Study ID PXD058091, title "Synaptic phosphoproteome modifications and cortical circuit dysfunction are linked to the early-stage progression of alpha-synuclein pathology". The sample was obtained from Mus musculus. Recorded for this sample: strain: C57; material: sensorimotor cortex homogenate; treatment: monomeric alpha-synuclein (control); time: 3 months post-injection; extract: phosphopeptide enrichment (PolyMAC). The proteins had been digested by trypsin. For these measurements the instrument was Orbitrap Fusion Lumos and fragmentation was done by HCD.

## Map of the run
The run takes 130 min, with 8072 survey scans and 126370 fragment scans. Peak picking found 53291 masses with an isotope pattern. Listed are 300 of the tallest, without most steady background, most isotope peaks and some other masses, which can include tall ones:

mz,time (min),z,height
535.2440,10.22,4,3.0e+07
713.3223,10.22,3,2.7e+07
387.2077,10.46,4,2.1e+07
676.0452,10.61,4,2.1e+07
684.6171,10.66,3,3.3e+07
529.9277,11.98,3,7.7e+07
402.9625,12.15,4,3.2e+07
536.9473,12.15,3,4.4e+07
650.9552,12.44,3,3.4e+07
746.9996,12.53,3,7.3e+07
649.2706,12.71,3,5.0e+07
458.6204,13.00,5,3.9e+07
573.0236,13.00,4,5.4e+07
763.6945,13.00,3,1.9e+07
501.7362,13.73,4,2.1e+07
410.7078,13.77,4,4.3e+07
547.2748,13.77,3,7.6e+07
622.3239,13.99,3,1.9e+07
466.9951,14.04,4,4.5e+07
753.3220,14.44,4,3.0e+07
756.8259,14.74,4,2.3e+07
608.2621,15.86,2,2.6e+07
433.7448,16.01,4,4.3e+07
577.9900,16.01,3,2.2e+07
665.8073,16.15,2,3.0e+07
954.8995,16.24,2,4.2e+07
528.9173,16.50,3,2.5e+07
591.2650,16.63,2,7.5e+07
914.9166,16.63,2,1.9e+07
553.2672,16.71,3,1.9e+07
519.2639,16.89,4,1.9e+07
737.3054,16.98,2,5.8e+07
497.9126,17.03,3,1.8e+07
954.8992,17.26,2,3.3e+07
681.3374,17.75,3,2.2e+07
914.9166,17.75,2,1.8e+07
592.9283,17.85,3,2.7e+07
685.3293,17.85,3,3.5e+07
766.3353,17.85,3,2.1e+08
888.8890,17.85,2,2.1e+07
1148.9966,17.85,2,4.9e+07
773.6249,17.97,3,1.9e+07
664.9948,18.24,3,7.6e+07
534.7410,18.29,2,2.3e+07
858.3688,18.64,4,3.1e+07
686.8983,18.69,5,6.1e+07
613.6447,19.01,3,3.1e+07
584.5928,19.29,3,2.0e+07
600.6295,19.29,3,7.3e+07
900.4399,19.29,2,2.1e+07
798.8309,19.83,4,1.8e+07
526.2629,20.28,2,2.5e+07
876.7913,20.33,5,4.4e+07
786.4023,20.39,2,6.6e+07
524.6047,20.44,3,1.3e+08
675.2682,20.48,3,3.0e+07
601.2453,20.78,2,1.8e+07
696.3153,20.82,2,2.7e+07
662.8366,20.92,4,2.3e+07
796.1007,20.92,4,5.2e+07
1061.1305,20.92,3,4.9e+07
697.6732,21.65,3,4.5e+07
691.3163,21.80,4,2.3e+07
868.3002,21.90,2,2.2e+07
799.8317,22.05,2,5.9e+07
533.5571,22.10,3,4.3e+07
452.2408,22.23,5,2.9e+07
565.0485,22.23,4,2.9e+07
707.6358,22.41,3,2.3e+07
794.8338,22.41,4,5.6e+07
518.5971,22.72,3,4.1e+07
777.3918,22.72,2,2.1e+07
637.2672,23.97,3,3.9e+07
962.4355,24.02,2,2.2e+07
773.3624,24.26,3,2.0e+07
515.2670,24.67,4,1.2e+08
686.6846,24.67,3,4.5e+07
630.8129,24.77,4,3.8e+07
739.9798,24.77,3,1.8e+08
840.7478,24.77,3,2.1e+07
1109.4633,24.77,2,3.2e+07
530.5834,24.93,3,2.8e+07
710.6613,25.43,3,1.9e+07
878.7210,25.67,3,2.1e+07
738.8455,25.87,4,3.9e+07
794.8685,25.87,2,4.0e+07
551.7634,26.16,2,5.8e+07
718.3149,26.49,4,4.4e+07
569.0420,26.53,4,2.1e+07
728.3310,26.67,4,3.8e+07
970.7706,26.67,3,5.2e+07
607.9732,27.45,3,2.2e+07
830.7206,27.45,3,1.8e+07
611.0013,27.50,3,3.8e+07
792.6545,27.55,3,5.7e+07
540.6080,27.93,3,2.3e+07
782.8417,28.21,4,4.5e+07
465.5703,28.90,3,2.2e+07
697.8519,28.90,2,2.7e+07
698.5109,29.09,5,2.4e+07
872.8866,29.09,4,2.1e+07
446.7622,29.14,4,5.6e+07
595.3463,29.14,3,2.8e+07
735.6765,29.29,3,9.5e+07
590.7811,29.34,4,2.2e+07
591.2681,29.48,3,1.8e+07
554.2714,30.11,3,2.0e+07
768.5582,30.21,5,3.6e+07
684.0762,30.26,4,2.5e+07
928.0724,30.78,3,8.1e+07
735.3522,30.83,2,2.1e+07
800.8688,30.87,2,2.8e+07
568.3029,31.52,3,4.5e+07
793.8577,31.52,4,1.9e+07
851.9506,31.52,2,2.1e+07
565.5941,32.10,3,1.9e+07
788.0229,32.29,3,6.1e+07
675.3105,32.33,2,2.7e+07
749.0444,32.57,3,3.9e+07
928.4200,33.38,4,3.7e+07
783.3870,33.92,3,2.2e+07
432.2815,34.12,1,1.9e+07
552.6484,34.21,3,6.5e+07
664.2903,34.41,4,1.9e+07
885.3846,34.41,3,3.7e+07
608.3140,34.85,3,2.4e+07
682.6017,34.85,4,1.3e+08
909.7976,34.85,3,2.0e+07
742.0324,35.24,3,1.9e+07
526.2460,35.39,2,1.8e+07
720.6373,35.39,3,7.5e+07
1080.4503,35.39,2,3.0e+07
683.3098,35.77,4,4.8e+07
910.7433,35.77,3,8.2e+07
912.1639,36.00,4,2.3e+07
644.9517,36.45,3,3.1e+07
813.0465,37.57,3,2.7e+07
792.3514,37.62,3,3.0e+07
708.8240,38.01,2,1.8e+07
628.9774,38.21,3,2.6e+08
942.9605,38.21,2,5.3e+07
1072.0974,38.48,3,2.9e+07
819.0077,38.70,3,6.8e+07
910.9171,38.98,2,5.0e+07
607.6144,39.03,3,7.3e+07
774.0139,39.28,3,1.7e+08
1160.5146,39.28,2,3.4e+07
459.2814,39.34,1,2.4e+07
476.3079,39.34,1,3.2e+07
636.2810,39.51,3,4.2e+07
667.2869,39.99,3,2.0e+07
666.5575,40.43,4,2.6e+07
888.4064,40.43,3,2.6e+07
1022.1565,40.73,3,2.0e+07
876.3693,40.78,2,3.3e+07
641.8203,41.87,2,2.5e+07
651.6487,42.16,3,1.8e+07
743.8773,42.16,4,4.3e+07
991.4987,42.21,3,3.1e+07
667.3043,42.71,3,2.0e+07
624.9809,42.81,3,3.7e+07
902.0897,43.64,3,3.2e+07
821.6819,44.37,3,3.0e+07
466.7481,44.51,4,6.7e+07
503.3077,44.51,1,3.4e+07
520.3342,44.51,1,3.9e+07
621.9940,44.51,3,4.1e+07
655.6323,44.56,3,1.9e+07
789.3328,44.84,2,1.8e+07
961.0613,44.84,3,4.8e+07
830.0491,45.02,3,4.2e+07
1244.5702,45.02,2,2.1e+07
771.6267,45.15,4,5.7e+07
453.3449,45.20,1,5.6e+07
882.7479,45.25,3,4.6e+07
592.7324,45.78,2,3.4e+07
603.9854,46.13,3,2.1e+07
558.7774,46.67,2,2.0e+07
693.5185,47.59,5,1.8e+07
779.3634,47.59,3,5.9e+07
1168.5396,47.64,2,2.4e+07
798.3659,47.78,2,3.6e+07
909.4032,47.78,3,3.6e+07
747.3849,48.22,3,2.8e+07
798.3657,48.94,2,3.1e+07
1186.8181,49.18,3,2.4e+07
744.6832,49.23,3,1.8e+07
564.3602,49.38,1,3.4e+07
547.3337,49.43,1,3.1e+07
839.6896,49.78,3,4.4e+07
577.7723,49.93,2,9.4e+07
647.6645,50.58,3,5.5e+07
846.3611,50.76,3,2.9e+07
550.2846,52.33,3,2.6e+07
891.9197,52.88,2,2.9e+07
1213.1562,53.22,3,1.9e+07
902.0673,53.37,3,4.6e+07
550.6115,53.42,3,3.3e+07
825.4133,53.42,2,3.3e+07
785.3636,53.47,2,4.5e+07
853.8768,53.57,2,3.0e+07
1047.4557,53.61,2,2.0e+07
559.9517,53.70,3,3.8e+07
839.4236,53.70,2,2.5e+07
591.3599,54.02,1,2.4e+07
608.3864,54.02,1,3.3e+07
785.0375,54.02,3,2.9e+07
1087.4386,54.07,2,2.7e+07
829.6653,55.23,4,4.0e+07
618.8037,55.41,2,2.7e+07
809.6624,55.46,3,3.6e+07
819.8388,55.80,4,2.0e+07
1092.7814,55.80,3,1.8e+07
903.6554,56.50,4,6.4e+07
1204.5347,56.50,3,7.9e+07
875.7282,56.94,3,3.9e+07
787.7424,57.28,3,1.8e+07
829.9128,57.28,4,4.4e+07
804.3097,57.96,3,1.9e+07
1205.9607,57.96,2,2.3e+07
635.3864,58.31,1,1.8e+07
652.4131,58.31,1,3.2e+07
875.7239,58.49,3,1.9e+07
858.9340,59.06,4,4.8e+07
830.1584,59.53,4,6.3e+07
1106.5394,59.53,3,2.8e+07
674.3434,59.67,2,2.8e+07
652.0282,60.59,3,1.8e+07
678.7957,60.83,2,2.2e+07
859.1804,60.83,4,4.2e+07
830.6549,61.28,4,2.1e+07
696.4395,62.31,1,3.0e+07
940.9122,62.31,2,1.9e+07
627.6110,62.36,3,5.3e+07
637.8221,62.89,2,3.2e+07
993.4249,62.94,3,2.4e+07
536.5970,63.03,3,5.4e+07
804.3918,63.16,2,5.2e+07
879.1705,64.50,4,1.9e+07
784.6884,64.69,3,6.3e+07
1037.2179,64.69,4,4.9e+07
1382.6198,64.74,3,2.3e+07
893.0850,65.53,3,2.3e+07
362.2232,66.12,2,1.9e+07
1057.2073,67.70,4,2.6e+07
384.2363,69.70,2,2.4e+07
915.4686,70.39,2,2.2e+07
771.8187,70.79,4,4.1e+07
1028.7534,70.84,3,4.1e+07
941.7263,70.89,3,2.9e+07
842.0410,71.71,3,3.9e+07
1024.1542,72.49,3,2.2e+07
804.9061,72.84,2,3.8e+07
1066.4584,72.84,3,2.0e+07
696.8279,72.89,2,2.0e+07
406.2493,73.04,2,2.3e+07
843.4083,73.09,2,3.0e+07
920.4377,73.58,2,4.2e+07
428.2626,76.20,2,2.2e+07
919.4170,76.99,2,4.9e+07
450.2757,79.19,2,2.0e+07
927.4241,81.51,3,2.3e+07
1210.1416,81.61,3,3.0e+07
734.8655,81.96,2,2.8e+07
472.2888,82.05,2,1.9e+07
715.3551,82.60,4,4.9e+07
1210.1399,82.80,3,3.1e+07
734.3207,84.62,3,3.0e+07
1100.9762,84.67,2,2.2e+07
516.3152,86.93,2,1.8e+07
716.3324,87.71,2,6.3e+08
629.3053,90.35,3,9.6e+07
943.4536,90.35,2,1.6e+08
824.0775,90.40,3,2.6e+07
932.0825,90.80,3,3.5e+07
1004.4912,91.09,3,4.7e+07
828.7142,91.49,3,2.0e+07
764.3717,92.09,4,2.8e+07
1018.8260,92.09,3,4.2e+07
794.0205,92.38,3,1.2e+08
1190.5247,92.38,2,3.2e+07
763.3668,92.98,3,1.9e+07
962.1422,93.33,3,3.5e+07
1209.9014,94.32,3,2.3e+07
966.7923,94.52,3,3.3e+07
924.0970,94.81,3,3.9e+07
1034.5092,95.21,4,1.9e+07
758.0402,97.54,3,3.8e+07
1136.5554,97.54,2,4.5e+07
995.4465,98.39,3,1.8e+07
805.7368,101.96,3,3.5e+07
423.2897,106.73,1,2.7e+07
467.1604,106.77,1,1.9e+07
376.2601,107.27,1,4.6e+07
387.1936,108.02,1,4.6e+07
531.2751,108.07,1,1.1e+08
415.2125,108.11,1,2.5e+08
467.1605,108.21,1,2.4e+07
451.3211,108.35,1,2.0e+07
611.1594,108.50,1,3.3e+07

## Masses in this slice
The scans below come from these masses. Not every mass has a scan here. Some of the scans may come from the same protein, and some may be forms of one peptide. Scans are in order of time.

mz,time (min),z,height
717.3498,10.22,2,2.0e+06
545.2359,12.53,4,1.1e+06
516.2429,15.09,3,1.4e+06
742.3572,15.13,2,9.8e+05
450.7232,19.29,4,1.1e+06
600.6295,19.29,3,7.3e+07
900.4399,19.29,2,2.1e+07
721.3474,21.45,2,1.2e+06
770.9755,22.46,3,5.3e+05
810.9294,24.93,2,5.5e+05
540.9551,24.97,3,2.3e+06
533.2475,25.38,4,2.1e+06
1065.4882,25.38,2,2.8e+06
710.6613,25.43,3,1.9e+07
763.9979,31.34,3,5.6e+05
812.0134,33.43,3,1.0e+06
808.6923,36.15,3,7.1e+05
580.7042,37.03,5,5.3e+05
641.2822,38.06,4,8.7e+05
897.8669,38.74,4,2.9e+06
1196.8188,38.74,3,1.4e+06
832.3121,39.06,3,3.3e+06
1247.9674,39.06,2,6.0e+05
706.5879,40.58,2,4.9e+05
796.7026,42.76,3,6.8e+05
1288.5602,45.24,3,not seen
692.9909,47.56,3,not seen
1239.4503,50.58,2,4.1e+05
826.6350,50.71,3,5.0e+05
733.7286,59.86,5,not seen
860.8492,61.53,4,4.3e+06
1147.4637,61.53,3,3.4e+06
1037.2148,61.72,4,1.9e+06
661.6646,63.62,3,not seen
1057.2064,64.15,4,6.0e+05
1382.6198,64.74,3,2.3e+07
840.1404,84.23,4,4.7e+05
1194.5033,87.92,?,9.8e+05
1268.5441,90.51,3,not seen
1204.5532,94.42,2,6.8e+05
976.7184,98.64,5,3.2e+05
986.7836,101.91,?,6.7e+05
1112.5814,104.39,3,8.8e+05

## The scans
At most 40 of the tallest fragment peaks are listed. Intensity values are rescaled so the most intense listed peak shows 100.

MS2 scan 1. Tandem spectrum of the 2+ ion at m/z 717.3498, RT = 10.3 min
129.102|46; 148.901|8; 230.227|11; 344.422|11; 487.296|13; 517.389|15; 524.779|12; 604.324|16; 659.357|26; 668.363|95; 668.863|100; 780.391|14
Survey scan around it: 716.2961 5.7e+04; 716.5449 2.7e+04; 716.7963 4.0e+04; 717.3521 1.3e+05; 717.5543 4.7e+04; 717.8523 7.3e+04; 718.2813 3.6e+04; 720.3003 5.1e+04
Annotated peaks: parent-98^2+ M+1 668.863, parent-98^2+ 668.363, y1-18 129.102, y11-98^2+ 604.324, b7 780.391, y4 487.296
Proposed sequence: KSEVQAHS(ph)PSRK
Assignment confidence: likely
Other candidates: KS(ph)EVQAHSPSRK [long shot]

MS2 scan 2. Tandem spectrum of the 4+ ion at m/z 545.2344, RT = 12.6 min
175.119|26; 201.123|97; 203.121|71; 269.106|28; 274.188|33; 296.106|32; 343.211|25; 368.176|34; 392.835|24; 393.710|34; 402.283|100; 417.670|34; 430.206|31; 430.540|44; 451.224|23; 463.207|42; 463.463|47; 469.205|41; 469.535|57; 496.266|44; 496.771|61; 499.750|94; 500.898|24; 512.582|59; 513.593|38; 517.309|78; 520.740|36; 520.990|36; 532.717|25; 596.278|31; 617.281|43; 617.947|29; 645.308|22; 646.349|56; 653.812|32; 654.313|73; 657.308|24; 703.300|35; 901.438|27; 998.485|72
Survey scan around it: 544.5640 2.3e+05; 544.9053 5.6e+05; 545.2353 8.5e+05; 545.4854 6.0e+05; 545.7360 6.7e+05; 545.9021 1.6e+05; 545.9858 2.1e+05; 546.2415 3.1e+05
Annotated peaks: y3 402.283, y9-98^2+ 499.750, y4 517.309, y9-98 998.485, a2 203.121, y5 646.349, parent-98^4+ 520.740, parent-98^4+ M+1 520.990, y7-98^2+ 393.710, b3 368.176, y8-98 901.438, b9-18^2+ 532.717, y8-98^2+ 451.224
Proposed sequence: VMHTQC(cam)HSTPDS(ph)AEDVRK
Assignment confidence: very likely

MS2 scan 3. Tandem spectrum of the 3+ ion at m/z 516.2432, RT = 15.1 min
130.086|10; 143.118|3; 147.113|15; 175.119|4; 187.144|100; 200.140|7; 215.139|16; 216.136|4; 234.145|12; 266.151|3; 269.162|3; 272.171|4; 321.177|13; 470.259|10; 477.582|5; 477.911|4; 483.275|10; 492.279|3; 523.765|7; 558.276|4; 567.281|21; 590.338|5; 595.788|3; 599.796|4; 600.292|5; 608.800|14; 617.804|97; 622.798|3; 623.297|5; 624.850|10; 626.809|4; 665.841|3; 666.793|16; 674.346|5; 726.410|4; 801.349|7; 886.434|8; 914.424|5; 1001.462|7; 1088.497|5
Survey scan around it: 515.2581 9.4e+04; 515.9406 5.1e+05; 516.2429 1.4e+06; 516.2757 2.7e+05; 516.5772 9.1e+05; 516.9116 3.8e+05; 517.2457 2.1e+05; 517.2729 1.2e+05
Annotated peaks: a2 187.144, y12-98^2+ 617.804, y11-98^2+ 567.281, b2 215.139, y12^2+ 666.793, y1 147.113, y3 321.177, y2 234.145, y1-17 130.086, y10-98^2+ 523.765, y13-98^2+ 674.346, y2-18 216.136
Proposed sequence: TLTSGSRES(ph)NISSK
Assignment confidence: toss-up
Other candidates: TLTSGS(ph)RESNISSK [long shot]

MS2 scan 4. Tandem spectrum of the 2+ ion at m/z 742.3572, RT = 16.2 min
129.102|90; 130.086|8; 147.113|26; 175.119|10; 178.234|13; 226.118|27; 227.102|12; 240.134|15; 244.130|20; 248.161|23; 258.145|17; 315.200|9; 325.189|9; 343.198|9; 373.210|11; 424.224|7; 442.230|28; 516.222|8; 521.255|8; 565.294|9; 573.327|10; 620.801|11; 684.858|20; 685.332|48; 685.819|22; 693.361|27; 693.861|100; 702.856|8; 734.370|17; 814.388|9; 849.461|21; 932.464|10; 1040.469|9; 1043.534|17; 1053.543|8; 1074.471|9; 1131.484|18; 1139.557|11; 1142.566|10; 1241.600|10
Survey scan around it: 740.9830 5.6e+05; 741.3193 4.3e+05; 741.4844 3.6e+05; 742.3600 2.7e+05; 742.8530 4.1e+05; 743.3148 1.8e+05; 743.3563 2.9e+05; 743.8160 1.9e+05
Annotated peaks: y1-18 129.102, y4-98 442.230, b2-18 226.118, parent-98^2+ 693.361, y1 147.113, b2 244.130, y10-98 1043.534, y2-18 258.145, b2-17 227.102, y3 373.210, y11^2+ 620.801, a3 315.200, b3-18 325.189, y9 1040.469, b3 343.198, y1-17 130.086
Proposed sequence: DKVTDGISKS(ph)PEK
Assignment confidence: very likely
Other candidates: DKVTDGIS(ph)KSPEK [long shot]

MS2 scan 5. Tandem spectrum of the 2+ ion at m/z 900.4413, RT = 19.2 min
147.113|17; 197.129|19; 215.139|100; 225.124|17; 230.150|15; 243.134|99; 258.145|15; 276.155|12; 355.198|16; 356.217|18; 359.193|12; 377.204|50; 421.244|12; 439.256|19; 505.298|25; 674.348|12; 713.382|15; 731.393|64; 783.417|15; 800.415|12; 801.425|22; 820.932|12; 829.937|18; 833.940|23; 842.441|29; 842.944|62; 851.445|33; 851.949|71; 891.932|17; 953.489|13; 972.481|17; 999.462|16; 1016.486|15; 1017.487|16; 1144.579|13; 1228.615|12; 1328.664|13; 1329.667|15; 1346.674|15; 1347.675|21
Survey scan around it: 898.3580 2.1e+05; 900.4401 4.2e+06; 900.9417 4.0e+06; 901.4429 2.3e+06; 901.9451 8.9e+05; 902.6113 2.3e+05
Annotated peaks: a2 215.139, b2 243.134, y6 731.393, y3 377.204, parent-98^2+ 851.445, y4 505.298, y12-98 M+1 1347.675, b4-18 439.256, b3 356.217, parent-17^2+ 891.932, b2-18 225.124, y1 147.113, int PEK 355.198, y9-98 M+1 1017.487, int TK 230.150, y2-18 258.145, y12-98 1346.674, y6-18 713.382, y9-98 1016.486, b7-18 783.417, y10-98 1144.579, y2 276.155, y7-98 800.415, y3-18 359.193
Proposed sequence: ELITTKDTS(ph)PEKTEK
Assignment confidence: near certain

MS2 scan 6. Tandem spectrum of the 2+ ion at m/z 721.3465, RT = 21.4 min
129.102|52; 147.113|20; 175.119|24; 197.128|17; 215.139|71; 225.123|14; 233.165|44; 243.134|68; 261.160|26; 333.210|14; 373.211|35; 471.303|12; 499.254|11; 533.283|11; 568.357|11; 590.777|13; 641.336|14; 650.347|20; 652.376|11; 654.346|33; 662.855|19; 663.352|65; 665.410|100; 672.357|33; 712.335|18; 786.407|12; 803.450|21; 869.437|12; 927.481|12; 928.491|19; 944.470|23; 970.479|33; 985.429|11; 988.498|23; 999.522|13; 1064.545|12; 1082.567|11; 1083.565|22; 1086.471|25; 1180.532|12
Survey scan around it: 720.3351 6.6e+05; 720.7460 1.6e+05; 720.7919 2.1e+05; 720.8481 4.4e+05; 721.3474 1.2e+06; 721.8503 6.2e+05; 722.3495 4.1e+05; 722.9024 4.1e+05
Relative to scan 5, this peptide measures about 358.19 Da lighter. The peaks in common include scan 5's b2 and y1. Moved by the same mass: that scan's y6 to 373.211 (y3 here).
Annotated peaks: a2 215.139, b2 243.134, y1-18 129.102, y3 373.211, parent-98^2+ 672.357, y9 1086.471, y9-98 988.498, y1 147.113, parent-18^2+ 712.335, b2-18 225.123, y7-98 786.407, y8 985.429
Proposed sequence: ELITTKDTS(ph)PEK
Assignment confidence: likely
Other candidates: ELITTKDT(ph)SPEK [long shot]; ELITT(ph)KDTSPEK [long shot]

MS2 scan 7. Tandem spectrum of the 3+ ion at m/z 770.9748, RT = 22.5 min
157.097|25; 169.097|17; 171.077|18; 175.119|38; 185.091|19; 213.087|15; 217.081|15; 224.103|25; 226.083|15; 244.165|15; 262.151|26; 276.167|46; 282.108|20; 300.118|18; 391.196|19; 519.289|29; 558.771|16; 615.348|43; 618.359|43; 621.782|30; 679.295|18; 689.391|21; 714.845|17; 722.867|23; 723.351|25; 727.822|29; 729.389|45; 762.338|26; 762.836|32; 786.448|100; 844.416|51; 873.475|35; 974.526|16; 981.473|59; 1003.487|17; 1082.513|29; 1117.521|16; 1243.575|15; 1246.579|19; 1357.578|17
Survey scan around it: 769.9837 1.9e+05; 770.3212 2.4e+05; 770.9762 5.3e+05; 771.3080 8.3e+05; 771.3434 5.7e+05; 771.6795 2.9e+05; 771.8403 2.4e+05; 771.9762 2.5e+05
Annotated peaks: y5 618.359, y1 175.119, y4 519.289, y2 262.151, y13-98^2+ 723.351, y3 391.196, b2-98 169.097, y10-98^2+ 558.771
Proposed sequence: VS(ph)EEDQSLENS(ph)EADVKESR
Assignment confidence: likely
Other candidates: VS(ph)EEDQS(ph)LENSEADVKESR [long shot]
Probably co-isolated: SPDC(cam)THDNPLETR/2 at m/z 771.34, with b2 185.091, y2 276.167, b3 300.118, y5 615.348, y6 729.389, y7 844.416, y8 981.473, y11 1357.578

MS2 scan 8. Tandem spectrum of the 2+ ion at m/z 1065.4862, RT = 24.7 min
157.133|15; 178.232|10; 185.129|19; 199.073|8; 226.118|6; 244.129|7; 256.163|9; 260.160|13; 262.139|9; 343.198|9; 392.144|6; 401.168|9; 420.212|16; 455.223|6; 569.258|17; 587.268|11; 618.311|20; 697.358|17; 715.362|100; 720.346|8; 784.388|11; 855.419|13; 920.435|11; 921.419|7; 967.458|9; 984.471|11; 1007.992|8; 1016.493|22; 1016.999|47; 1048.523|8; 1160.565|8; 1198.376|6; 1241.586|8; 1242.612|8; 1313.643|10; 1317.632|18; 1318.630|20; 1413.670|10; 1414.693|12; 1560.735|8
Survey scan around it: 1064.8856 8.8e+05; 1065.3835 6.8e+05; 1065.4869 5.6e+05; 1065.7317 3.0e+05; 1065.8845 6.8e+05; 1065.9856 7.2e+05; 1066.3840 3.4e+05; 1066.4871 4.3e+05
Annotated peaks: y7 715.362, parent-98^2+ M+1 1016.999, parent-98^2+ 1016.493, y6 618.311, b12-98 M+1 1318.630, b12-98 1317.632, y7-18 697.358, int PPTSAD 569.258, y4 420.212, y9-98 855.419, b13-98 1414.693, b8 920.435, y8-98 784.388, y10-98 984.471, y14-98 1413.670, y2 262.139, b3 343.198, y12-98 1241.586, y15-98 1560.735, b10-17 1160.565, b9 1048.523, b6 720.346, y2-18 244.129, int DEF 392.144
Proposed sequence: VKDEFTAEKEAS(ph)PPTSADK
Assignment confidence: near certain

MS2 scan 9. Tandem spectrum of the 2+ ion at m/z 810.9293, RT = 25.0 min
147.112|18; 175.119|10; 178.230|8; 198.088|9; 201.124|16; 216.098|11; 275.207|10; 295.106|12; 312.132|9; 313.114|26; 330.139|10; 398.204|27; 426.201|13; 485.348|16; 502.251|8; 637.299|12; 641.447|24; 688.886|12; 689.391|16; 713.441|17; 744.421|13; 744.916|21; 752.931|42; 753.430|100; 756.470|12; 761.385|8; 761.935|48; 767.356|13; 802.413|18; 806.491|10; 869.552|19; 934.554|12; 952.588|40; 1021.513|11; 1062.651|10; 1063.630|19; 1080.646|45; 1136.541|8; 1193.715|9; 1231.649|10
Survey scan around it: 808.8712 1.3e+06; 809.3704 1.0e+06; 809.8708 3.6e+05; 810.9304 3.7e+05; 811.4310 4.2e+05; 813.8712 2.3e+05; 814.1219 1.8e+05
Annotated peaks: parent-98^2+ 761.935, y9-98 1080.646, y8-98 952.588, b3-17 313.114, y5 641.447, y7 869.552, parent-17^2+ 802.413, y1 147.112, b12-98^2+ M+1 689.391, y4 485.348, b4-17 426.201, b12-98^2+ 688.886, int T(ph)L 295.106, y6 756.470, b2 216.098, y2 275.207, b3 330.139, y10-98 1193.715, b3-18 312.132, b2-18 198.088
Proposed sequence: QSNIQT(ph)LDRPIKK
Assignment confidence: near certain

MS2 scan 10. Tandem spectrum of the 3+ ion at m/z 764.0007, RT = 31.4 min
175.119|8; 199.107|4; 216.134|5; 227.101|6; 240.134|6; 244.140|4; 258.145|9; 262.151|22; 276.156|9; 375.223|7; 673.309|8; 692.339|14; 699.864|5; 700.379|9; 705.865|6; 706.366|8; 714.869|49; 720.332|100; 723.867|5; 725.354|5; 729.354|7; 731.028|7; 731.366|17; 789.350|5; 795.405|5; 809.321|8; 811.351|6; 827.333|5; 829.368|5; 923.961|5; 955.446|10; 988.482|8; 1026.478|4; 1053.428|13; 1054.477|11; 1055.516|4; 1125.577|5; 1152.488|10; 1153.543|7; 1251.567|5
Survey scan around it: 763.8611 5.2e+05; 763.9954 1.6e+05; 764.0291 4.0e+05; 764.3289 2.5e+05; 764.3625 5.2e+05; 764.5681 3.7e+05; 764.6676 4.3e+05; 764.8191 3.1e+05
Annotated peaks: y6 673.309, y1 175.119, y8-98 829.368
Proposed sequence: QPAEPGTSQEPGLASS(ph)PSGC(cam)PR
Assignment confidence: toss-up
Other candidates: QPAEPGTSQEPGLAS(ph)SPSGC(cam)PR [long shot]

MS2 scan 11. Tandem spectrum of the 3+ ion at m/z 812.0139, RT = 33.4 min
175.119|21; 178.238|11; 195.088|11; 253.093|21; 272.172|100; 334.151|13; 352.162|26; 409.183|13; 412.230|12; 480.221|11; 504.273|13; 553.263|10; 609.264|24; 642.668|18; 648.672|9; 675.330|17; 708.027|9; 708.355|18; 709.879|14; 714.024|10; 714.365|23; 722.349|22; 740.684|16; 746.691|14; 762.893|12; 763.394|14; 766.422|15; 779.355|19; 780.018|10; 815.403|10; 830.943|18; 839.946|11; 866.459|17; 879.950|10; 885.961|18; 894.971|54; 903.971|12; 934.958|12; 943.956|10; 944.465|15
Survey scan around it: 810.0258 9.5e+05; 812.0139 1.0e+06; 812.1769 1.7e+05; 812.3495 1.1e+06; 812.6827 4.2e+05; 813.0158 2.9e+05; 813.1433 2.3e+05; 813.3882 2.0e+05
Annotated peaks: y2 272.172, b3 352.162, b6 609.264, b7 722.349, y1 175.119, parent-98^3+ 779.355, b4 409.183, b3-18 334.151, y4-98 412.230, b5 480.221, y10-98^2+ 553.263
Proposed sequence: VDHGAEIITQS(ph)PS(ph)RSSVAS(ph)PR
Assignment confidence: long shot
Other candidates: VDHGAEIITQS(ph)PSRS(ph)SVAS(ph)PR [long shot]; VDHGAEIITQS(ph)PSRSS(ph)VAS(ph)PR [long shot]

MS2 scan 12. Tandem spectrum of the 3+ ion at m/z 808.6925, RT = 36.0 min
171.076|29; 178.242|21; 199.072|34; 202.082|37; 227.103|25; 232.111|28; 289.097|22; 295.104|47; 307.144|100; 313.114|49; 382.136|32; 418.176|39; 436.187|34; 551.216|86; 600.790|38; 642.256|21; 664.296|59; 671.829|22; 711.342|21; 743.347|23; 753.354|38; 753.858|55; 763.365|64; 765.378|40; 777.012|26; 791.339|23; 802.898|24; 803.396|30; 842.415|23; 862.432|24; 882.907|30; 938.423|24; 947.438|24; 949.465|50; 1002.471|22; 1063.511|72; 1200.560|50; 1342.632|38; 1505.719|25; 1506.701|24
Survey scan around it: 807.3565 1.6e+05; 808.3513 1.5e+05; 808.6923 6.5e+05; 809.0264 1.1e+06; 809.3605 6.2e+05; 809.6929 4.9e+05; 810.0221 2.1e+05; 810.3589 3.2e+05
Annotated peaks: y2 307.144, y4 551.216, y9 1063.511, y6 763.365, y5 664.296, y13^2+ M+1 753.858, y10 1200.560, y8 949.465, b3-18 313.114, y3-18 418.176, y12 1342.632, y10^2+ 600.790, y13^2+ 753.354, int SN 202.082, b2-18 199.072, y3 436.187, y15^2+ 882.907, y14^2+ M+1 803.396, y13 1505.719, y16-17^2+ 938.423, y14^2+ 802.898, y7 862.432, int QC(cam) 289.097, y12^2+ 671.829, b6-18 642.256
Proposed sequence: ESNSNQC(cam)VYAAHNSVVIDEC(cam)K
Assignment confidence: near certain

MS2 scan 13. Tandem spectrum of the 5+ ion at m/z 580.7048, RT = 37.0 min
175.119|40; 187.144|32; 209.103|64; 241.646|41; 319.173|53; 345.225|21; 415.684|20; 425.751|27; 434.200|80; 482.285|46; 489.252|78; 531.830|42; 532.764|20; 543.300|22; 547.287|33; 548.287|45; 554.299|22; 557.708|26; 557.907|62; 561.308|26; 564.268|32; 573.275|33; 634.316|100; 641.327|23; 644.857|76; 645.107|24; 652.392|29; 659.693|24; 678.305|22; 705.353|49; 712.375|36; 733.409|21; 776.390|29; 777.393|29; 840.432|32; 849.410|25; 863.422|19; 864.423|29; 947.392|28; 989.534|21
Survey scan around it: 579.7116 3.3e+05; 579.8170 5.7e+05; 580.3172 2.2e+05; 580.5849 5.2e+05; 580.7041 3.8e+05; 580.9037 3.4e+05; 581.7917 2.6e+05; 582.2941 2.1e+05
Annotated peaks: b2 209.103, y4 482.285, y4^2+ 241.646, y1 175.119, y6 652.392, y8^2+ 425.751, y3 345.225
Proposed sequence: AHSAQIAKPIRPGHY(ph)PASSPTAVHAVR
Assignment confidence: toss-up
Other candidates: AHS(ph)AQIAKPIRPGHYPASSPTAVHAVR [long shot]

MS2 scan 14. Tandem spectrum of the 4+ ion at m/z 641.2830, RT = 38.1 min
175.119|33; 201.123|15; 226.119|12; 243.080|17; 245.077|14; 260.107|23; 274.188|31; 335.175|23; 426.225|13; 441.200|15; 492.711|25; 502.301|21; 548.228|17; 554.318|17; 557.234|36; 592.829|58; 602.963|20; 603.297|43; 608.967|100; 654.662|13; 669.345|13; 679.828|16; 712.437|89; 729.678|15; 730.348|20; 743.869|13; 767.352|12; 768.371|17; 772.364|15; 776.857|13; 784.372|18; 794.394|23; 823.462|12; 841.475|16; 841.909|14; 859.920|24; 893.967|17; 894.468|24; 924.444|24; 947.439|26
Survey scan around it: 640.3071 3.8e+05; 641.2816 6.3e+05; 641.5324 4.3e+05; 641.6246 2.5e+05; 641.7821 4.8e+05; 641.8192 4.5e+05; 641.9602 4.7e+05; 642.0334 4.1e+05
Annotated peaks: y1 175.119, y7 947.439, y15-98^2+ 924.444, y14-98^2+ 859.920, b2 260.107, y13-98^2+ 794.394, y5^2+ 335.175, y6 784.372, y4 554.318, b2-17 243.080, y11-98^2+ 679.828, y5 669.345, y12-98^2+ 743.869, y3 426.225, y6-17 767.352
Proposed sequence: MQEDIEMTKTQS(ph)IYDDKNHR
Assignment confidence: toss-up
Other candidates: MQEDIEMTKT(ph)QSIYDDKNHR [toss-up]

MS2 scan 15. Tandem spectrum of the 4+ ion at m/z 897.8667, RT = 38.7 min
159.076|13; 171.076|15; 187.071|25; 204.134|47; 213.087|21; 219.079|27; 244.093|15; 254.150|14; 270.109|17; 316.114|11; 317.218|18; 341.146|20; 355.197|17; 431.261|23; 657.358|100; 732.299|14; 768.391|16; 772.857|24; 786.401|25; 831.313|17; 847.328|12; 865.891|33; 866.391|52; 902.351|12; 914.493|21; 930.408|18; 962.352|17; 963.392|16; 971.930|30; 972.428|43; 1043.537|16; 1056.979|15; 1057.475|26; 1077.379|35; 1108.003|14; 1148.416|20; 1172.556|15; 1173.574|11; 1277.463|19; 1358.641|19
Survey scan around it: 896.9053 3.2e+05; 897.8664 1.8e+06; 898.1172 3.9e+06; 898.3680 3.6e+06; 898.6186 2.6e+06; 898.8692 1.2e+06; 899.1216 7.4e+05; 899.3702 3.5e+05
Annotated peaks: y6 657.358, y16^2+ M+1 866.391, y2 204.134, y18-98^2+ M+1 972.428, b10 1077.379, y16^2+ 865.891, y18-98^2+ 971.930, a2 219.079, y20-98^2+ M+1 1057.475, int DA 187.071, y7 786.401, y14^2+ 772.857, y4 431.261, y8 914.493, b11 1148.416, int PEN 341.146, y12 1358.641, b12 1277.463, y3 317.218, y17^2+ 930.408, int KEP 355.197, b9 962.352, y9 1043.537, y7-18 768.391, y20-98^2+ 1056.979, int QD 244.093, b7 732.299, int TG 159.076, b8 847.328, int DAE 316.114
Proposed sequence: DMKGGQDDDDAETGLT(ph)EGEGEGEEEKEPENLGK
Assignment confidence: very likely

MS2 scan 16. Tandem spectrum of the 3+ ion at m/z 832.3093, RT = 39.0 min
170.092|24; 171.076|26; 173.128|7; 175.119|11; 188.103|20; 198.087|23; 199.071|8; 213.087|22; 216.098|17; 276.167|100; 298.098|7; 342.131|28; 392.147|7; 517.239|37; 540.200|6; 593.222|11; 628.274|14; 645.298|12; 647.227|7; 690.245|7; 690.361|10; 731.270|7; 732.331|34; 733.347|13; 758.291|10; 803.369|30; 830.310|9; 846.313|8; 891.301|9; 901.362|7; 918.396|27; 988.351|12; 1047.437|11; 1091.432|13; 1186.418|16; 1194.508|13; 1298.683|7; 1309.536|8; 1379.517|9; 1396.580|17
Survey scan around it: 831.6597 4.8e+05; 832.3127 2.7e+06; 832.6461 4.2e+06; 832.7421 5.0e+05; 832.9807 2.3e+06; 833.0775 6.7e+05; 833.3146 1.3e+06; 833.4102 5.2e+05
Annotated peaks: y2 276.167, y5-98 517.239, y7-98 732.331, y8-98 803.369, int PDE 342.131, y9-98 918.396, b2-18 198.087, int PD 213.087, a2 188.103, y13-98 1396.580, b2 216.098, b10-17 1186.418, y11-98 1194.508, y19-98^2+ 1091.432, y6-98 645.298, y1 175.119, b10-18^2+ 593.222, y10-98 1047.437, y7 830.310, y12-98 1309.536, b2-17 199.071, b7-18 846.313, b12-18^2+ 731.270, int C(cam)H 298.098, int DEF 392.147, b5-17 540.200
Proposed sequence: QSPDEFC(cam)HSDFEDASQGS(ph)DTR
Assignment confidence: near certain

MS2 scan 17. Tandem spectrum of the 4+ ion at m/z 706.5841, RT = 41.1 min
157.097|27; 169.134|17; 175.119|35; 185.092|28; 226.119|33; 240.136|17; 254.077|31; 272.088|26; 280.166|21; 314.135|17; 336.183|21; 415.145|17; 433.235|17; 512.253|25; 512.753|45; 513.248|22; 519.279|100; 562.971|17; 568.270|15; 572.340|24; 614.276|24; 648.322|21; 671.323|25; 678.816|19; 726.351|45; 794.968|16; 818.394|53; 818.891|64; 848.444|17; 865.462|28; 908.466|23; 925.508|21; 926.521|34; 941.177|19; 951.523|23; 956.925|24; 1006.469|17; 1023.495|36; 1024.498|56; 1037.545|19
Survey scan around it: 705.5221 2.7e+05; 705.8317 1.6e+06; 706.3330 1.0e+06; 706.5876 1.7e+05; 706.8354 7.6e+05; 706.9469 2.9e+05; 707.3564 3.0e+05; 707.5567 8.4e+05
Annotated peaks: y9-98^2+ 519.279, y15-98^2+ M+1 818.891, y15-98^2+ 818.394, y13-98^2+ 726.351, y1 175.119, b8 865.462, y5^2+ 336.183, y9-98 1037.545, int PSDD 415.145, b8-17 848.444, b7^3+ 240.136, b8^2+ 433.235, y9^2+ 568.270
Proposed sequence: GLHKQPGFPQPSPSDDPSLS(ph)PRQDR
Assignment confidence: likely
Other candidates: GLHKQPGFPQPSPSDDPS(ph)LSPRQDR [long shot]

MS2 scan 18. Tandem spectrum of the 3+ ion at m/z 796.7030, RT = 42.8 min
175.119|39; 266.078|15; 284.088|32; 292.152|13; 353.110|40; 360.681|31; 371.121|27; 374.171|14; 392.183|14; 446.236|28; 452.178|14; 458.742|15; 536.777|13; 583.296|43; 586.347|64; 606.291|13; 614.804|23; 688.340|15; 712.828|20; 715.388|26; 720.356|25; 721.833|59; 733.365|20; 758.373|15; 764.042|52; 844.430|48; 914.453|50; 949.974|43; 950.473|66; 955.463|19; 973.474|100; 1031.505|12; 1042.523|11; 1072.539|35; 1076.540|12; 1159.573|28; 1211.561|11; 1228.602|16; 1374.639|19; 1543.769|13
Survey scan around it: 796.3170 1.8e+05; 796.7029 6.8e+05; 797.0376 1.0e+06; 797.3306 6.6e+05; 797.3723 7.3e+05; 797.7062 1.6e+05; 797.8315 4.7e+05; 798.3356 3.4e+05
Annotated peaks: none
Proposed sequence: unidentified

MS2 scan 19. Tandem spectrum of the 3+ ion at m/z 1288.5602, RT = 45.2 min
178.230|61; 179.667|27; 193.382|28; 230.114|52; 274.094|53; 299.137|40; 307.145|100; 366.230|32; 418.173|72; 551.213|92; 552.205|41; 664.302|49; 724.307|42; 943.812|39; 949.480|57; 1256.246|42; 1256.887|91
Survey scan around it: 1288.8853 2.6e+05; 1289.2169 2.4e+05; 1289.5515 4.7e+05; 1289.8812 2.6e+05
Annotated peaks: y2 307.145, y4 551.213, y3-18 418.173, y8 949.480, b2 230.114, y5 664.302, b3-98 299.137
Proposed sequence: TQS(ph)IYDDKNHRESNSNQC(cam)VYAAHNSVVIDEC(cam)K picked at isotope +2
Assignment confidence: long shot
Other candidates: TQS(ph)IYDDKNHRESNSNQC(cam)VYAAHN(deam)SVVIDEC(cam)K picked at isotope +1 [long shot]; TQSIYDDKNHRESNS(ph)NQC(cam)VYAAHNSVVIDEC(cam)K picked at isotope +2 [long shot]; TQSIYDDKNHRES(ph)NSNQC(cam)VYAAHNSVVIDEC(cam)K picked at isotope +2 [long shot]

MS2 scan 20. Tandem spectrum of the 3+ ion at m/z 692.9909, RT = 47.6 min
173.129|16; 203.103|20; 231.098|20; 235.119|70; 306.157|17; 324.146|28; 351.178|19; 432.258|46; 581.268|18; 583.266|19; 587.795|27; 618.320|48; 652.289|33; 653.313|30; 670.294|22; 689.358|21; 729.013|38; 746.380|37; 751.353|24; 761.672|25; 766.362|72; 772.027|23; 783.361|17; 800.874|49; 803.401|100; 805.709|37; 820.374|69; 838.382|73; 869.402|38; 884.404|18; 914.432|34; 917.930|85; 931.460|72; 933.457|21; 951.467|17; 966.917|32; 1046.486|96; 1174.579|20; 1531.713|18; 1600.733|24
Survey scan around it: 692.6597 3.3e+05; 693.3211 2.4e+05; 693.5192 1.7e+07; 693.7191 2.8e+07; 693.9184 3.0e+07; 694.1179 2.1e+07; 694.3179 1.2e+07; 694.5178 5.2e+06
Annotated peaks: y9 803.401, y11 1046.486, y15^2+ 766.362, y10 931.460, int HP 235.119, y16-18^2+ 800.874, y6 618.320, y4 432.258, y8 746.380, y10-17 914.432, y13^2+ 653.313, y12^2+ 587.795, y16-18 1600.733, y7 689.358, y12 1174.579, y15 1531.713, b3 306.157
Proposed sequence: AHPH(ox)SPEMKDQGGAGEGLSR
Assignment confidence: toss-up
Other candidates: AH(ox)PHSPEMKDQGGAGEGLSR [long shot]; AHPHSPEM(ox)KDQGGAGEGLSR [long shot]; AHP(ox)HSPEMKDQGGAGEGLSR [long shot]

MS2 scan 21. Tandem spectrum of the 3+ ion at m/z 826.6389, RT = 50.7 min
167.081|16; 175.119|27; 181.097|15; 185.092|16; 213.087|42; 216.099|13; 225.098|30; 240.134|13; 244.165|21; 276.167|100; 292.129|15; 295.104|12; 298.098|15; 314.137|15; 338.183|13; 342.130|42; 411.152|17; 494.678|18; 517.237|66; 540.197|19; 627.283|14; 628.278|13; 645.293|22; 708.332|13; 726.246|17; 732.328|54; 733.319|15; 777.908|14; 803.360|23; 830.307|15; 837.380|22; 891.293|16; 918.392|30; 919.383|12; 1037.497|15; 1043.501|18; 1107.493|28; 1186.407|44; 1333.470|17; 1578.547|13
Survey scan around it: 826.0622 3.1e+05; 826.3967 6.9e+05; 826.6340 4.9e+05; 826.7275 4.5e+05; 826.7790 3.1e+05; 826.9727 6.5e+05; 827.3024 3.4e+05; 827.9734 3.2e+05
Compared with scan 16, this peptide measures about 17.01 Da lighter. Recurring here: that scan's y1, y2 and y7.
Annotated peaks: y2 276.167, y5-98 517.237, y7-98 732.328, b10 1186.407, int PD 213.087, int PDE 342.130, int HS 225.098, y9-98 918.392, y1 175.119, y8-98 803.360, y6-98 645.293, b5 540.197, y6-17 726.246, b11 1333.470, b4 411.152, int SP 185.092, int SP-18 167.081, y7 830.307, int C(cam)H 298.098, int SQ 216.099
Proposed sequence: (pyro)-QSPDEFC(cam)HSDFEDASQGS(ph)DTR
Assignment confidence: very likely

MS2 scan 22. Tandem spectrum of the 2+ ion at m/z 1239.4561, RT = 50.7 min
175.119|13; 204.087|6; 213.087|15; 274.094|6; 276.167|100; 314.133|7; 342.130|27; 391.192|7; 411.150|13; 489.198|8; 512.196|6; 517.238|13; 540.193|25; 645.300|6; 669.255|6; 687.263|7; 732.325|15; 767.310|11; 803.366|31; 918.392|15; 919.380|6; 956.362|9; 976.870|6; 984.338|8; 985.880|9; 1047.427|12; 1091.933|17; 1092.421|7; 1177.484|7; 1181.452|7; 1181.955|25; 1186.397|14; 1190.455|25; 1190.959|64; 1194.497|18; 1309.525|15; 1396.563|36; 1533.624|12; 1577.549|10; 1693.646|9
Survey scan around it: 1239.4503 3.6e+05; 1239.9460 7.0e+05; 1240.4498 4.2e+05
The same neutral mass as scan 21, at another charge and at about the same time. Shared peaks include scan 21's b4, b5, b10, y1 and y2.
Annotated peaks: y2 276.167, parent-98^2+ M+1 1190.959, y13-98 1396.563, y8-98 803.366, int PDE 342.130, parent-98^2+ 1190.455, b5 540.193, y11-98 1194.497, int PD 213.087, y12-98 1309.525, y9-98 918.392, y7-98 732.325, b10 1186.397, b4 411.150, y5-98 517.238, y1 175.119, y14-98 1533.624, y10-98 1047.427, y14-98^2+ 767.310, b13 1577.549, y15-98 1693.646, b8 984.338, int PDEF 489.198, b6 687.263, y3 391.192, y6-98 645.300, b6-18 669.255, a5 512.196
Proposed sequence: (pyro)-QSPDEFC(cam)HSDFEDASQGS(ph)DTR
Assignment confidence: very likely

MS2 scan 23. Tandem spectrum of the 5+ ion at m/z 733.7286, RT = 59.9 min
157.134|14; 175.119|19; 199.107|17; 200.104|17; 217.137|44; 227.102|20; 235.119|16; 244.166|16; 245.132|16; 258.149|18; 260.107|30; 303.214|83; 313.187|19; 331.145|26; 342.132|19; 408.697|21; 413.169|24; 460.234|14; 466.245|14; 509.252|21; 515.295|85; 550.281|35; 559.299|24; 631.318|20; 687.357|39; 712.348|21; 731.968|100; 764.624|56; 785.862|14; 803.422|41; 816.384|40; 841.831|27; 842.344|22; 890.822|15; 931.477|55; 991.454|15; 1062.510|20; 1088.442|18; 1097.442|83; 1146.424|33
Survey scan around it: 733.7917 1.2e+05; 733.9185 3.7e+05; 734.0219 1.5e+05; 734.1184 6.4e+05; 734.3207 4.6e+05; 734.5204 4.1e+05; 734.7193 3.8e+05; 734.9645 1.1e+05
Annotated peaks: y4 515.295, y2 303.214, b9 931.477, a2 217.137, b8 803.422, b5 550.281, int PEDA 413.169, int PHAPGV 559.299, y1 175.119, int PED 342.132, y4^2+ 258.149, b2 245.132, b9^2+ 466.245
Proposed sequence: MLPHAPGVQM(ox)Q(deam)AIPEDAIPEESGDEDEEDPDKR picked at isotope +2
Assignment confidence: long shot
Other candidates: MLPHAPGVQM(ox)QAIPEDAIPEESGDEDEEDPDKR picked at isotope +3 [long shot]

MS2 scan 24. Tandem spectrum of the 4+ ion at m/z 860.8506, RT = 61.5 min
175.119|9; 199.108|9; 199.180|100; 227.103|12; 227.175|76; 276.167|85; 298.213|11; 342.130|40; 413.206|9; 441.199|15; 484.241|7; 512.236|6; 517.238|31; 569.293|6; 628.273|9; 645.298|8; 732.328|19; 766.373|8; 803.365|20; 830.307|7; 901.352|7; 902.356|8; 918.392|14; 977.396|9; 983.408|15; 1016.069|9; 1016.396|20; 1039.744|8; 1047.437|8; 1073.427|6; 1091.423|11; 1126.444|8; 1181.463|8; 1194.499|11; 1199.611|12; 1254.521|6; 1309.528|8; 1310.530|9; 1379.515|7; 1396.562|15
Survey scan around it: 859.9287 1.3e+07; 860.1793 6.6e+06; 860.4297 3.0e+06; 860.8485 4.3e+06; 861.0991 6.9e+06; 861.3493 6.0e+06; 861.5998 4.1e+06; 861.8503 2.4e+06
Against scan 16, this peptide measures about 945.47 Da heavier. Recurring here: scan 16's y1, y2 and y7.
Annotated peaks: a2 199.180, y2 276.167, b2 227.175, int PED 342.130, y5-98 517.238, y8-98 803.365, y7-98 732.328, int PEDV 441.199, y13-98 1396.562, y9-98 918.392, int PE 227.103, y11-98 1194.499, b3 298.213, y19-98^2+ 1091.423, y1 175.119, y12-98 M+1 1310.530, int PE-28 199.108, y12-98 1309.528, y8 M+1 902.356, y10-98 1047.437, y6-98 645.298, y8 901.352, y7 830.307, int PEDVK 569.293
Proposed sequence: LLAPEDVKQS(ph)PDEFC(cam)HSDFEDASQGS(ph)DTR
Assignment confidence: very likely

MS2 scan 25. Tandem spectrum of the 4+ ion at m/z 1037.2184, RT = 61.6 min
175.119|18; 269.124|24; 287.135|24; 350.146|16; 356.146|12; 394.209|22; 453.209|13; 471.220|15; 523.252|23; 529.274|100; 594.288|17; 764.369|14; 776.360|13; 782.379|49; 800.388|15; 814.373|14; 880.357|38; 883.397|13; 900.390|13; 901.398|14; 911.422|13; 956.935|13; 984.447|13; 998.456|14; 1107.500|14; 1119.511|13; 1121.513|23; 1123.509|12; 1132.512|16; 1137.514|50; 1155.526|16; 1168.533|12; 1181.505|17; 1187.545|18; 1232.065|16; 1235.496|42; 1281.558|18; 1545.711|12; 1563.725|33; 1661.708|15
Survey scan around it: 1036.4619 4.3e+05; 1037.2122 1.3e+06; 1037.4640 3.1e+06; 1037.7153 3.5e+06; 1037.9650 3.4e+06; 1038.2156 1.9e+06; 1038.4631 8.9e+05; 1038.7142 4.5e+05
Annotated peaks: y4 529.274, y7-98 782.379, y10 1235.496, y7 880.357, y14-98 1563.725, b3 287.135, b3-18 269.124, int PPAQE 523.252, int PPAQ 394.209, y1 175.119, y20^2+ 1181.505, int PPAQEA 594.288, y22-98^2+ 1232.065, y20-98^2+ 1132.512, int PDH 350.146, b5 471.220, y14 1661.708, y17-98^2+ 956.935, y8-98 911.422, b5-18 453.209, int PEE 356.146
Proposed sequence: ASQPSPPAQEAGYSTLAQSYTPDHPSELPEEPSS(ph)PQER
Assignment confidence: likely
Other candidates: ASQPSPPAQEAGYSTLAQSYTPDHPSELPEEPS(ph)SPQER [long shot]

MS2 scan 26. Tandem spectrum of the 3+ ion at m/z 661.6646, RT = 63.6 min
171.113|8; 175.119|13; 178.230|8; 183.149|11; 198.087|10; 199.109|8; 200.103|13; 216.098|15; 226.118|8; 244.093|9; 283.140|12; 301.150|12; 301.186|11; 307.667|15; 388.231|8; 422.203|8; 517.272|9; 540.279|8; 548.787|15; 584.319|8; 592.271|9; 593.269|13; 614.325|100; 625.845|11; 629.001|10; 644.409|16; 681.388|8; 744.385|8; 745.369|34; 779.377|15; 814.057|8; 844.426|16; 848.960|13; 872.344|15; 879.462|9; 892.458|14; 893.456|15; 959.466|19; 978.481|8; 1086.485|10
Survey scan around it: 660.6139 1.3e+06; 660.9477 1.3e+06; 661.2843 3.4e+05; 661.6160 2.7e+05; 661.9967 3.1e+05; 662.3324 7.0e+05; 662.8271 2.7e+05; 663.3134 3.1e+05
Annotated peaks: y5 614.325, y5^2+ 307.667, y1 175.119, int KDG 301.150, b10^2+ 592.271, y4 517.272, y3 388.231
Proposed sequence: FNEVVS(ph)ALKDGKPEVNR picked at isotope +1
Assignment confidence: toss-up

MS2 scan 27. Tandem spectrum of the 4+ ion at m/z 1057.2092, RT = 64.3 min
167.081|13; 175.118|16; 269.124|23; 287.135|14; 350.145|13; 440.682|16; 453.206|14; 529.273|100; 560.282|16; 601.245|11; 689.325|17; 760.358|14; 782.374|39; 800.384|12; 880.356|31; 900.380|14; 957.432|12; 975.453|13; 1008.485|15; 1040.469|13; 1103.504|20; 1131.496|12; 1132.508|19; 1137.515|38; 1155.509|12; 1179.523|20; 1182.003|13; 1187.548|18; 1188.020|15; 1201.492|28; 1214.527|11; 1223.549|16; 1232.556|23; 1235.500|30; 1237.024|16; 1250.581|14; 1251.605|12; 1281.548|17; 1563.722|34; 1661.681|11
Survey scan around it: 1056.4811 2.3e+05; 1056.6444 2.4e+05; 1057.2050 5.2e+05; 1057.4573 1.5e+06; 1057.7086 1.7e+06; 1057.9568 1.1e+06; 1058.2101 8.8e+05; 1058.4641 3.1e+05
Annotated peaks: y4 529.273, y7-98 782.374, y30^3+ 1137.515, y14-98 1563.722, y7 880.356, y10 1235.500, b12 1201.492, b3-18 269.124, b12-98 1103.504, y20-98^2+ 1132.508, y34^3+ 1281.548, y1 175.118, y21-17^2+ 1237.024, y7^2+ 440.682, y11-98 1250.581, b3 287.135, b5-98 453.206, int PDH 350.145, b10-98 975.453, y9-98 1040.469, y14 1661.681
Proposed sequence: ASQPS(ph)PPAQEAGYSTLAQSYTPDHPSELPEEPSS(ph)PQER
Assignment confidence: toss-up
Other candidates: ASQPS(ph)PPAQEAGYSTLAQSYTPDHPSELPEEPS(ph)SPQER [long shot]

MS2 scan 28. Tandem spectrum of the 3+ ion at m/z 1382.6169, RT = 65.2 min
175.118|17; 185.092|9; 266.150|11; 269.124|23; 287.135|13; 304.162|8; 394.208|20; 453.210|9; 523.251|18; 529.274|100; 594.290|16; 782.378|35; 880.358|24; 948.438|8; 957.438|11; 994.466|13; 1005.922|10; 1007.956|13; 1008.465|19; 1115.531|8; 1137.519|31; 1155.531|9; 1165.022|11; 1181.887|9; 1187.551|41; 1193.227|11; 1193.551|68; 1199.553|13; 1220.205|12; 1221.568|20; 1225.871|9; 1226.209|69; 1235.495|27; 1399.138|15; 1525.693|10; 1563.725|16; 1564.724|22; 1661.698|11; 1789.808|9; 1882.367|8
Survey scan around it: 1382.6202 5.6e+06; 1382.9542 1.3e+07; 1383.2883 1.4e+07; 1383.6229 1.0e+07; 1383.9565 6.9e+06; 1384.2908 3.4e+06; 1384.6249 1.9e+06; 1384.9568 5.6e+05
Annotated peaks: y4 529.274, y7-98 782.378, y10-98 1137.519, y10 1235.495, y7 880.358, b3-18 269.124, y14-98 M+1 1564.724, int PPAQ 394.208, int PPAQE 523.251, y1 175.118, y14-98 1563.725, int PPAQEA 594.290, b3 287.135, int PPA 266.150, y14 1661.698, y17^2+ 1005.922, int PS 185.092, b5-18 453.210, y2 304.162
Proposed sequence: ASQPSPPAQEAGYSTLAQSYTPDHPSELPEEPSS(ph)PQER
Assignment confidence: toss-up
Other candidates: ASQPSPPAQEAGYSTLAQSYTPDHPSELPEEPS(ph)SPQER [long shot]

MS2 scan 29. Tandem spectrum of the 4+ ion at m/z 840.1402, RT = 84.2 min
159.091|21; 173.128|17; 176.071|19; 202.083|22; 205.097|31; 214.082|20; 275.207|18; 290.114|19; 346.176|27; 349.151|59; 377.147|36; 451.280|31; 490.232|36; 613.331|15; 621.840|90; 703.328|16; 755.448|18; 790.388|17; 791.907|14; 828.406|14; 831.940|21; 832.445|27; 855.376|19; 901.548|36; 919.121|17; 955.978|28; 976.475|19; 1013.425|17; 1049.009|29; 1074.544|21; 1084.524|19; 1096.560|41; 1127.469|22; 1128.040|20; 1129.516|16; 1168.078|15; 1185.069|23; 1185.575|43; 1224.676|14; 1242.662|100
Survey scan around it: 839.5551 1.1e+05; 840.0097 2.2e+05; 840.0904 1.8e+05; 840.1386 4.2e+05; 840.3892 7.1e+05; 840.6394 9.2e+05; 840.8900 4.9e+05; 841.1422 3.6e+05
Annotated peaks: y10 1242.662, y10^2+ 621.840, y20^2+ M+1 1185.575, b4-98 377.147, b5-98 490.232, y7 901.548, y7^2+ 451.280, y17^2+ 1049.009, y16^2+ 955.978, y20^2+ 1185.069, int NS 202.083, immonium W 159.091, b3-98 214.082, y19^2+ 1128.040, y18^2+ 1084.524, y2 275.207, y20^3+ 790.388, y10-17^2+ 613.331, y10-18 1224.676
Proposed sequence: SGS(ph)YLNSSINSAWSEHSLDPEDIRDELKK
Assignment confidence: toss-up
Other candidates: S(ph)GSYLNSSINSAWSEHSLDPEDIRDELKK [long shot]; SGSYLNS(ph)SINSAWSEHSLDPEDIRDELKK [long shot]; SGSYLNSS(ph)INSAWSEHSLDPEDIRDELKK [long shot]

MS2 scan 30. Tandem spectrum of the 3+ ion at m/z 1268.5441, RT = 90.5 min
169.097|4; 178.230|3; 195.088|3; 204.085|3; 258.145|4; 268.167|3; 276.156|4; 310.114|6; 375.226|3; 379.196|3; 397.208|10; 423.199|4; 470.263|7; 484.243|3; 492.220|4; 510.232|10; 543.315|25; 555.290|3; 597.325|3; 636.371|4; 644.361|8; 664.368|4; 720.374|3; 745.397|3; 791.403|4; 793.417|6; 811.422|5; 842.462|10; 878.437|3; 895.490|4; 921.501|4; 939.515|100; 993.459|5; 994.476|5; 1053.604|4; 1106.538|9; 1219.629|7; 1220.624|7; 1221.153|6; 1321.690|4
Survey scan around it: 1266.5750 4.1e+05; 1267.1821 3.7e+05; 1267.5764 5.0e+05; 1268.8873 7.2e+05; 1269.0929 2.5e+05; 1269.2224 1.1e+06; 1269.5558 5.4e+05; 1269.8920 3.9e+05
Annotated peaks: y9 939.515, y5 543.315, b5 510.232, y8 842.462, int PPTT 397.208, b11 1106.538, y6 644.361, y9^2+ 470.263, b12 M+1 1220.624, b12 1219.629, b3 310.114, b10 993.459, int PA 169.097, b8 791.403, b5-18 492.220, y2 276.156, y2-18 258.145, y9-18 921.501, b4 423.199, int PLASD 484.243, y3 375.226, b7 720.374, b9 878.437, int PAV 268.167, b2 195.088, int PLASDI 597.325
Proposed sequence: GHDLSPLASDILTNTS(ph)GS(ph)MDEGDDYLPPTTPAVEK
Assignment confidence: long shot
Other candidates: GHDLSPLASDILTNT(ph)SGS(ph)MDEGDDYLPPTTPAVEK [long shot]; GHDLSPLASDILTNT(ph)S(ph)GSMDEGDDYLPPTTPAVEK [long shot]; GHDLSPLASDILT(ph)NTSGS(ph)MDEGDDYLPPTTPAVEK [long shot]

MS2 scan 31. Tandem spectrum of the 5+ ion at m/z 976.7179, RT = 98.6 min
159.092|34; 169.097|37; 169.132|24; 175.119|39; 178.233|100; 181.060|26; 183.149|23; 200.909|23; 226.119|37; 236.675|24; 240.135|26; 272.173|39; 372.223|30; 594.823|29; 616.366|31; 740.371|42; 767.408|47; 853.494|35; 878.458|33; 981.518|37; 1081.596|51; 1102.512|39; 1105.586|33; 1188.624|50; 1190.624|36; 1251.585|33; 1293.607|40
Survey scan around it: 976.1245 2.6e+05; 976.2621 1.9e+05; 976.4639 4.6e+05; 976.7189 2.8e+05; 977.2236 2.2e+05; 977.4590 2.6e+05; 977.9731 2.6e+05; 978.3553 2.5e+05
Annotated peaks: none
Proposed sequence: no reliable match

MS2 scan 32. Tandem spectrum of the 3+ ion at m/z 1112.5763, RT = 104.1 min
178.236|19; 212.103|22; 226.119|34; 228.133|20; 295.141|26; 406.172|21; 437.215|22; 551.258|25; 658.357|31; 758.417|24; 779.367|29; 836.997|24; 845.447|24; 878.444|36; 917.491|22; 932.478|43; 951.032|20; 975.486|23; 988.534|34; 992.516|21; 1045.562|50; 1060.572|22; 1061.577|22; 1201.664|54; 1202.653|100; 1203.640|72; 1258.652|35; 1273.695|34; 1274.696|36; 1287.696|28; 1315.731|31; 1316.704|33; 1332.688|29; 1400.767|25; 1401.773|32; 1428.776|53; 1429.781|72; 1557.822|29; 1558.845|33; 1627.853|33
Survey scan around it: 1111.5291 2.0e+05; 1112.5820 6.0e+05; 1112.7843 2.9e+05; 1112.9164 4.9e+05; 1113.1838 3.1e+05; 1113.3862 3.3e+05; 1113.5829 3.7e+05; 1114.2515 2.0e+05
Annotated peaks: y12 1202.653, b14 M+1 1429.781, b14 1428.776, y13 M+1 1274.696, y13 1273.695, y10 988.534, b13^2+ 658.357, b26-98^2+ 1332.688, b15 1557.822, b10 975.486, y9 917.491
Proposed sequence: RLSNVSSSGSINLLES(ph)PQLATLAEDVTAALAK
Assignment confidence: very likely

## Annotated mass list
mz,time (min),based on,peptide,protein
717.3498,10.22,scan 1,KSEVQAHS(ph)PSRK (site uncertain),Map2
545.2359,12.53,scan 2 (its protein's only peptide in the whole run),VMHTQC(cam)HSTPDS(ph)AEDVRK,Ahsg (rests on one peptide)
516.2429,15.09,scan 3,TLTSGSRES(ph)NISSK (site uncertain),Kctd16
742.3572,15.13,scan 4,DKVTDGISKS(ph)PEK (site uncertain),Map2
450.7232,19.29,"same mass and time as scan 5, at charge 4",ELITTKDTS(ph)PEKTEK,Map2
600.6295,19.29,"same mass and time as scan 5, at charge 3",ELITTKDTS(ph)PEKTEK,Map2
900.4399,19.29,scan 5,ELITTKDTS(ph)PEKTEK,Map2
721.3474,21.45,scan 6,ELITTKDTS(ph)PEK (site uncertain),Map2
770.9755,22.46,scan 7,VS(ph)EEDQSLENS(ph)EADVKESR (site uncertain),Abca2
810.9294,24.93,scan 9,QSNIQT(ph)LDRPIKK,Kctd16
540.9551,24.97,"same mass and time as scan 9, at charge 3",QSNIQT(ph)LDRPIKK,Kctd16
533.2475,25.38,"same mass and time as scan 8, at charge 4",VKDEFTAEKEAS(ph)PPTSADK,Map2
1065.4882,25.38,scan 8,VKDEFTAEKEAS(ph)PPTSADK,Map2
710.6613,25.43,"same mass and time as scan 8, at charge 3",VKDEFTAEKEAS(ph)PPTSADK,Map2
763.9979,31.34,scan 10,QPAEPGTSQEPGLASS(ph)PSGC(cam)PR (only a guess),"Abca2, if the peptide is right"
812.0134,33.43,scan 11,VDHGAEIITQS(ph)PS(ph)RSSVAS(ph)PR (only a guess),"Map2, if the peptide is right"
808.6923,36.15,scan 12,ESNSNQC(cam)VYAAHNSVVIDEC(cam)K,Slc1a2
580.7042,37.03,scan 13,AHSAQIAKPIRPGHY(ph)PASSPTAVHAVR (only a guess),"Kif5c, if the peptide is right"
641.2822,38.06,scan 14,MQEDIEMTKTQS(ph)IYDDKNHR (site uncertain),Slc1a2
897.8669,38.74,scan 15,DMKGGQDDDDAETGLT(ph)EGEGEGEEEKEPENLGK,Syt2
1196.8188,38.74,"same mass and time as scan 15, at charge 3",DMKGGQDDDDAETGLT(ph)EGEGEGEEEKEPENLGK,Syt2
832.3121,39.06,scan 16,QSPDEFC(cam)HSDFEDASQGS(ph)DTR,Kctd16
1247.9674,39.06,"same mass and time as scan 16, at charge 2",QSPDEFC(cam)HSDFEDASQGS(ph)DTR,Kctd16
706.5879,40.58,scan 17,GLHKQPGFPQPSPSDDPSLS(ph)PRQDR (site uncertain),Ppp1r14a
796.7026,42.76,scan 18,no label,-
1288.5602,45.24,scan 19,TQS(ph)IYDDKNHRESNSNQC(cam)VYAAHNSVVIDEC(cam)K picked at isotope +2 (only a guess),"Slc1a2, if the peptide is right"
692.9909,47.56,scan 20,AHPH(ox)SPEMKDQGGAGEGLSR (site uncertain),Map2
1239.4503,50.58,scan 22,(pyro)-QSPDEFC(cam)HSDFEDASQGS(ph)DTR,Kctd16
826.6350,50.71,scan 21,(pyro)-QSPDEFC(cam)HSDFEDASQGS(ph)DTR,Kctd16
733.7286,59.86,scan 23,MLPHAPGVQM(ox)Q(deam)AIPEDAIPEESGDEDEEDPDKR picked at isotope +2 (only a guess),"Hdac1, if the peptide is right"
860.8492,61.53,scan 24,LLAPEDVKQS(ph)PDEFC(cam)HSDFEDASQGS(ph)DTR,Kctd16
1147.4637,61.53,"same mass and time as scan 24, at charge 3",LLAPEDVKQS(ph)PDEFC(cam)HSDFEDASQGS(ph)DTR,Kctd16
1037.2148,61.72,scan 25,ASQPSPPAQEAGYSTLAQSYTPDHPSELPEEPSS(ph)PQER (site uncertain),Map2
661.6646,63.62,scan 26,FNEVVS(ph)ALKDGKPEVNR picked at isotope +1 (uncertain),"Myo6, if the peptide is right"
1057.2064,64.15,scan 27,ASQPS(ph)PPAQEAGYSTLAQSYTPDHPSELPEEPSS(ph)PQER (uncertain),"Map2, if the peptide is right"
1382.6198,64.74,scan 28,ASQPSPPAQEAGYSTLAQSYTPDHPSELPEEPSS(ph)PQER (only a guess),"Map2, if the peptide is right"
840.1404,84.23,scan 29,SGS(ph)YLNSSINSAWSEHSLDPEDIRDELKK (site uncertain),Gpr158
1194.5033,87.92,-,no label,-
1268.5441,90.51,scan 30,GHDLSPLASDILTNTS(ph)GS(ph)MDEGDDYLPPTTPAVEK (only a guess),"Map2, if the peptide is right"
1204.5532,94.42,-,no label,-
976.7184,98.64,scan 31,no label,-
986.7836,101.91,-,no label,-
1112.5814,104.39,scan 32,RLSNVSSSGSINLLES(ph)PQLATLAEDVTAALAK,Map2

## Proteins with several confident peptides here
- Scans 1, 4, 5, 6, 8, 20, 25 and 32: 8 peptides of Microtubule-associated protein 2 (Map2, P20357). These scans cover residues 24-43, 622-659, 927-945, 1005-1019, 1478-1489, 1530-1542 and 1794-1825 of its 1828 residues. Scans 11, 27, 28 and 30 may belong here too.
- Scans 3, 9, 16, 21, 22 and 24: 4 peptides of BTB/POZ domain-containing protein KCTD16 (Kctd16, Q5DTY9). These scans cover residues 121-149, 335-347 and 367-380 of its 427 residues.
- Scans 12 and 14: 2 peptides of Excitatory amino acid transporter 2 (Slc1a2, P43006). These scans cover residues 509-549 of its 572 residues. Scan 19 may belong here too.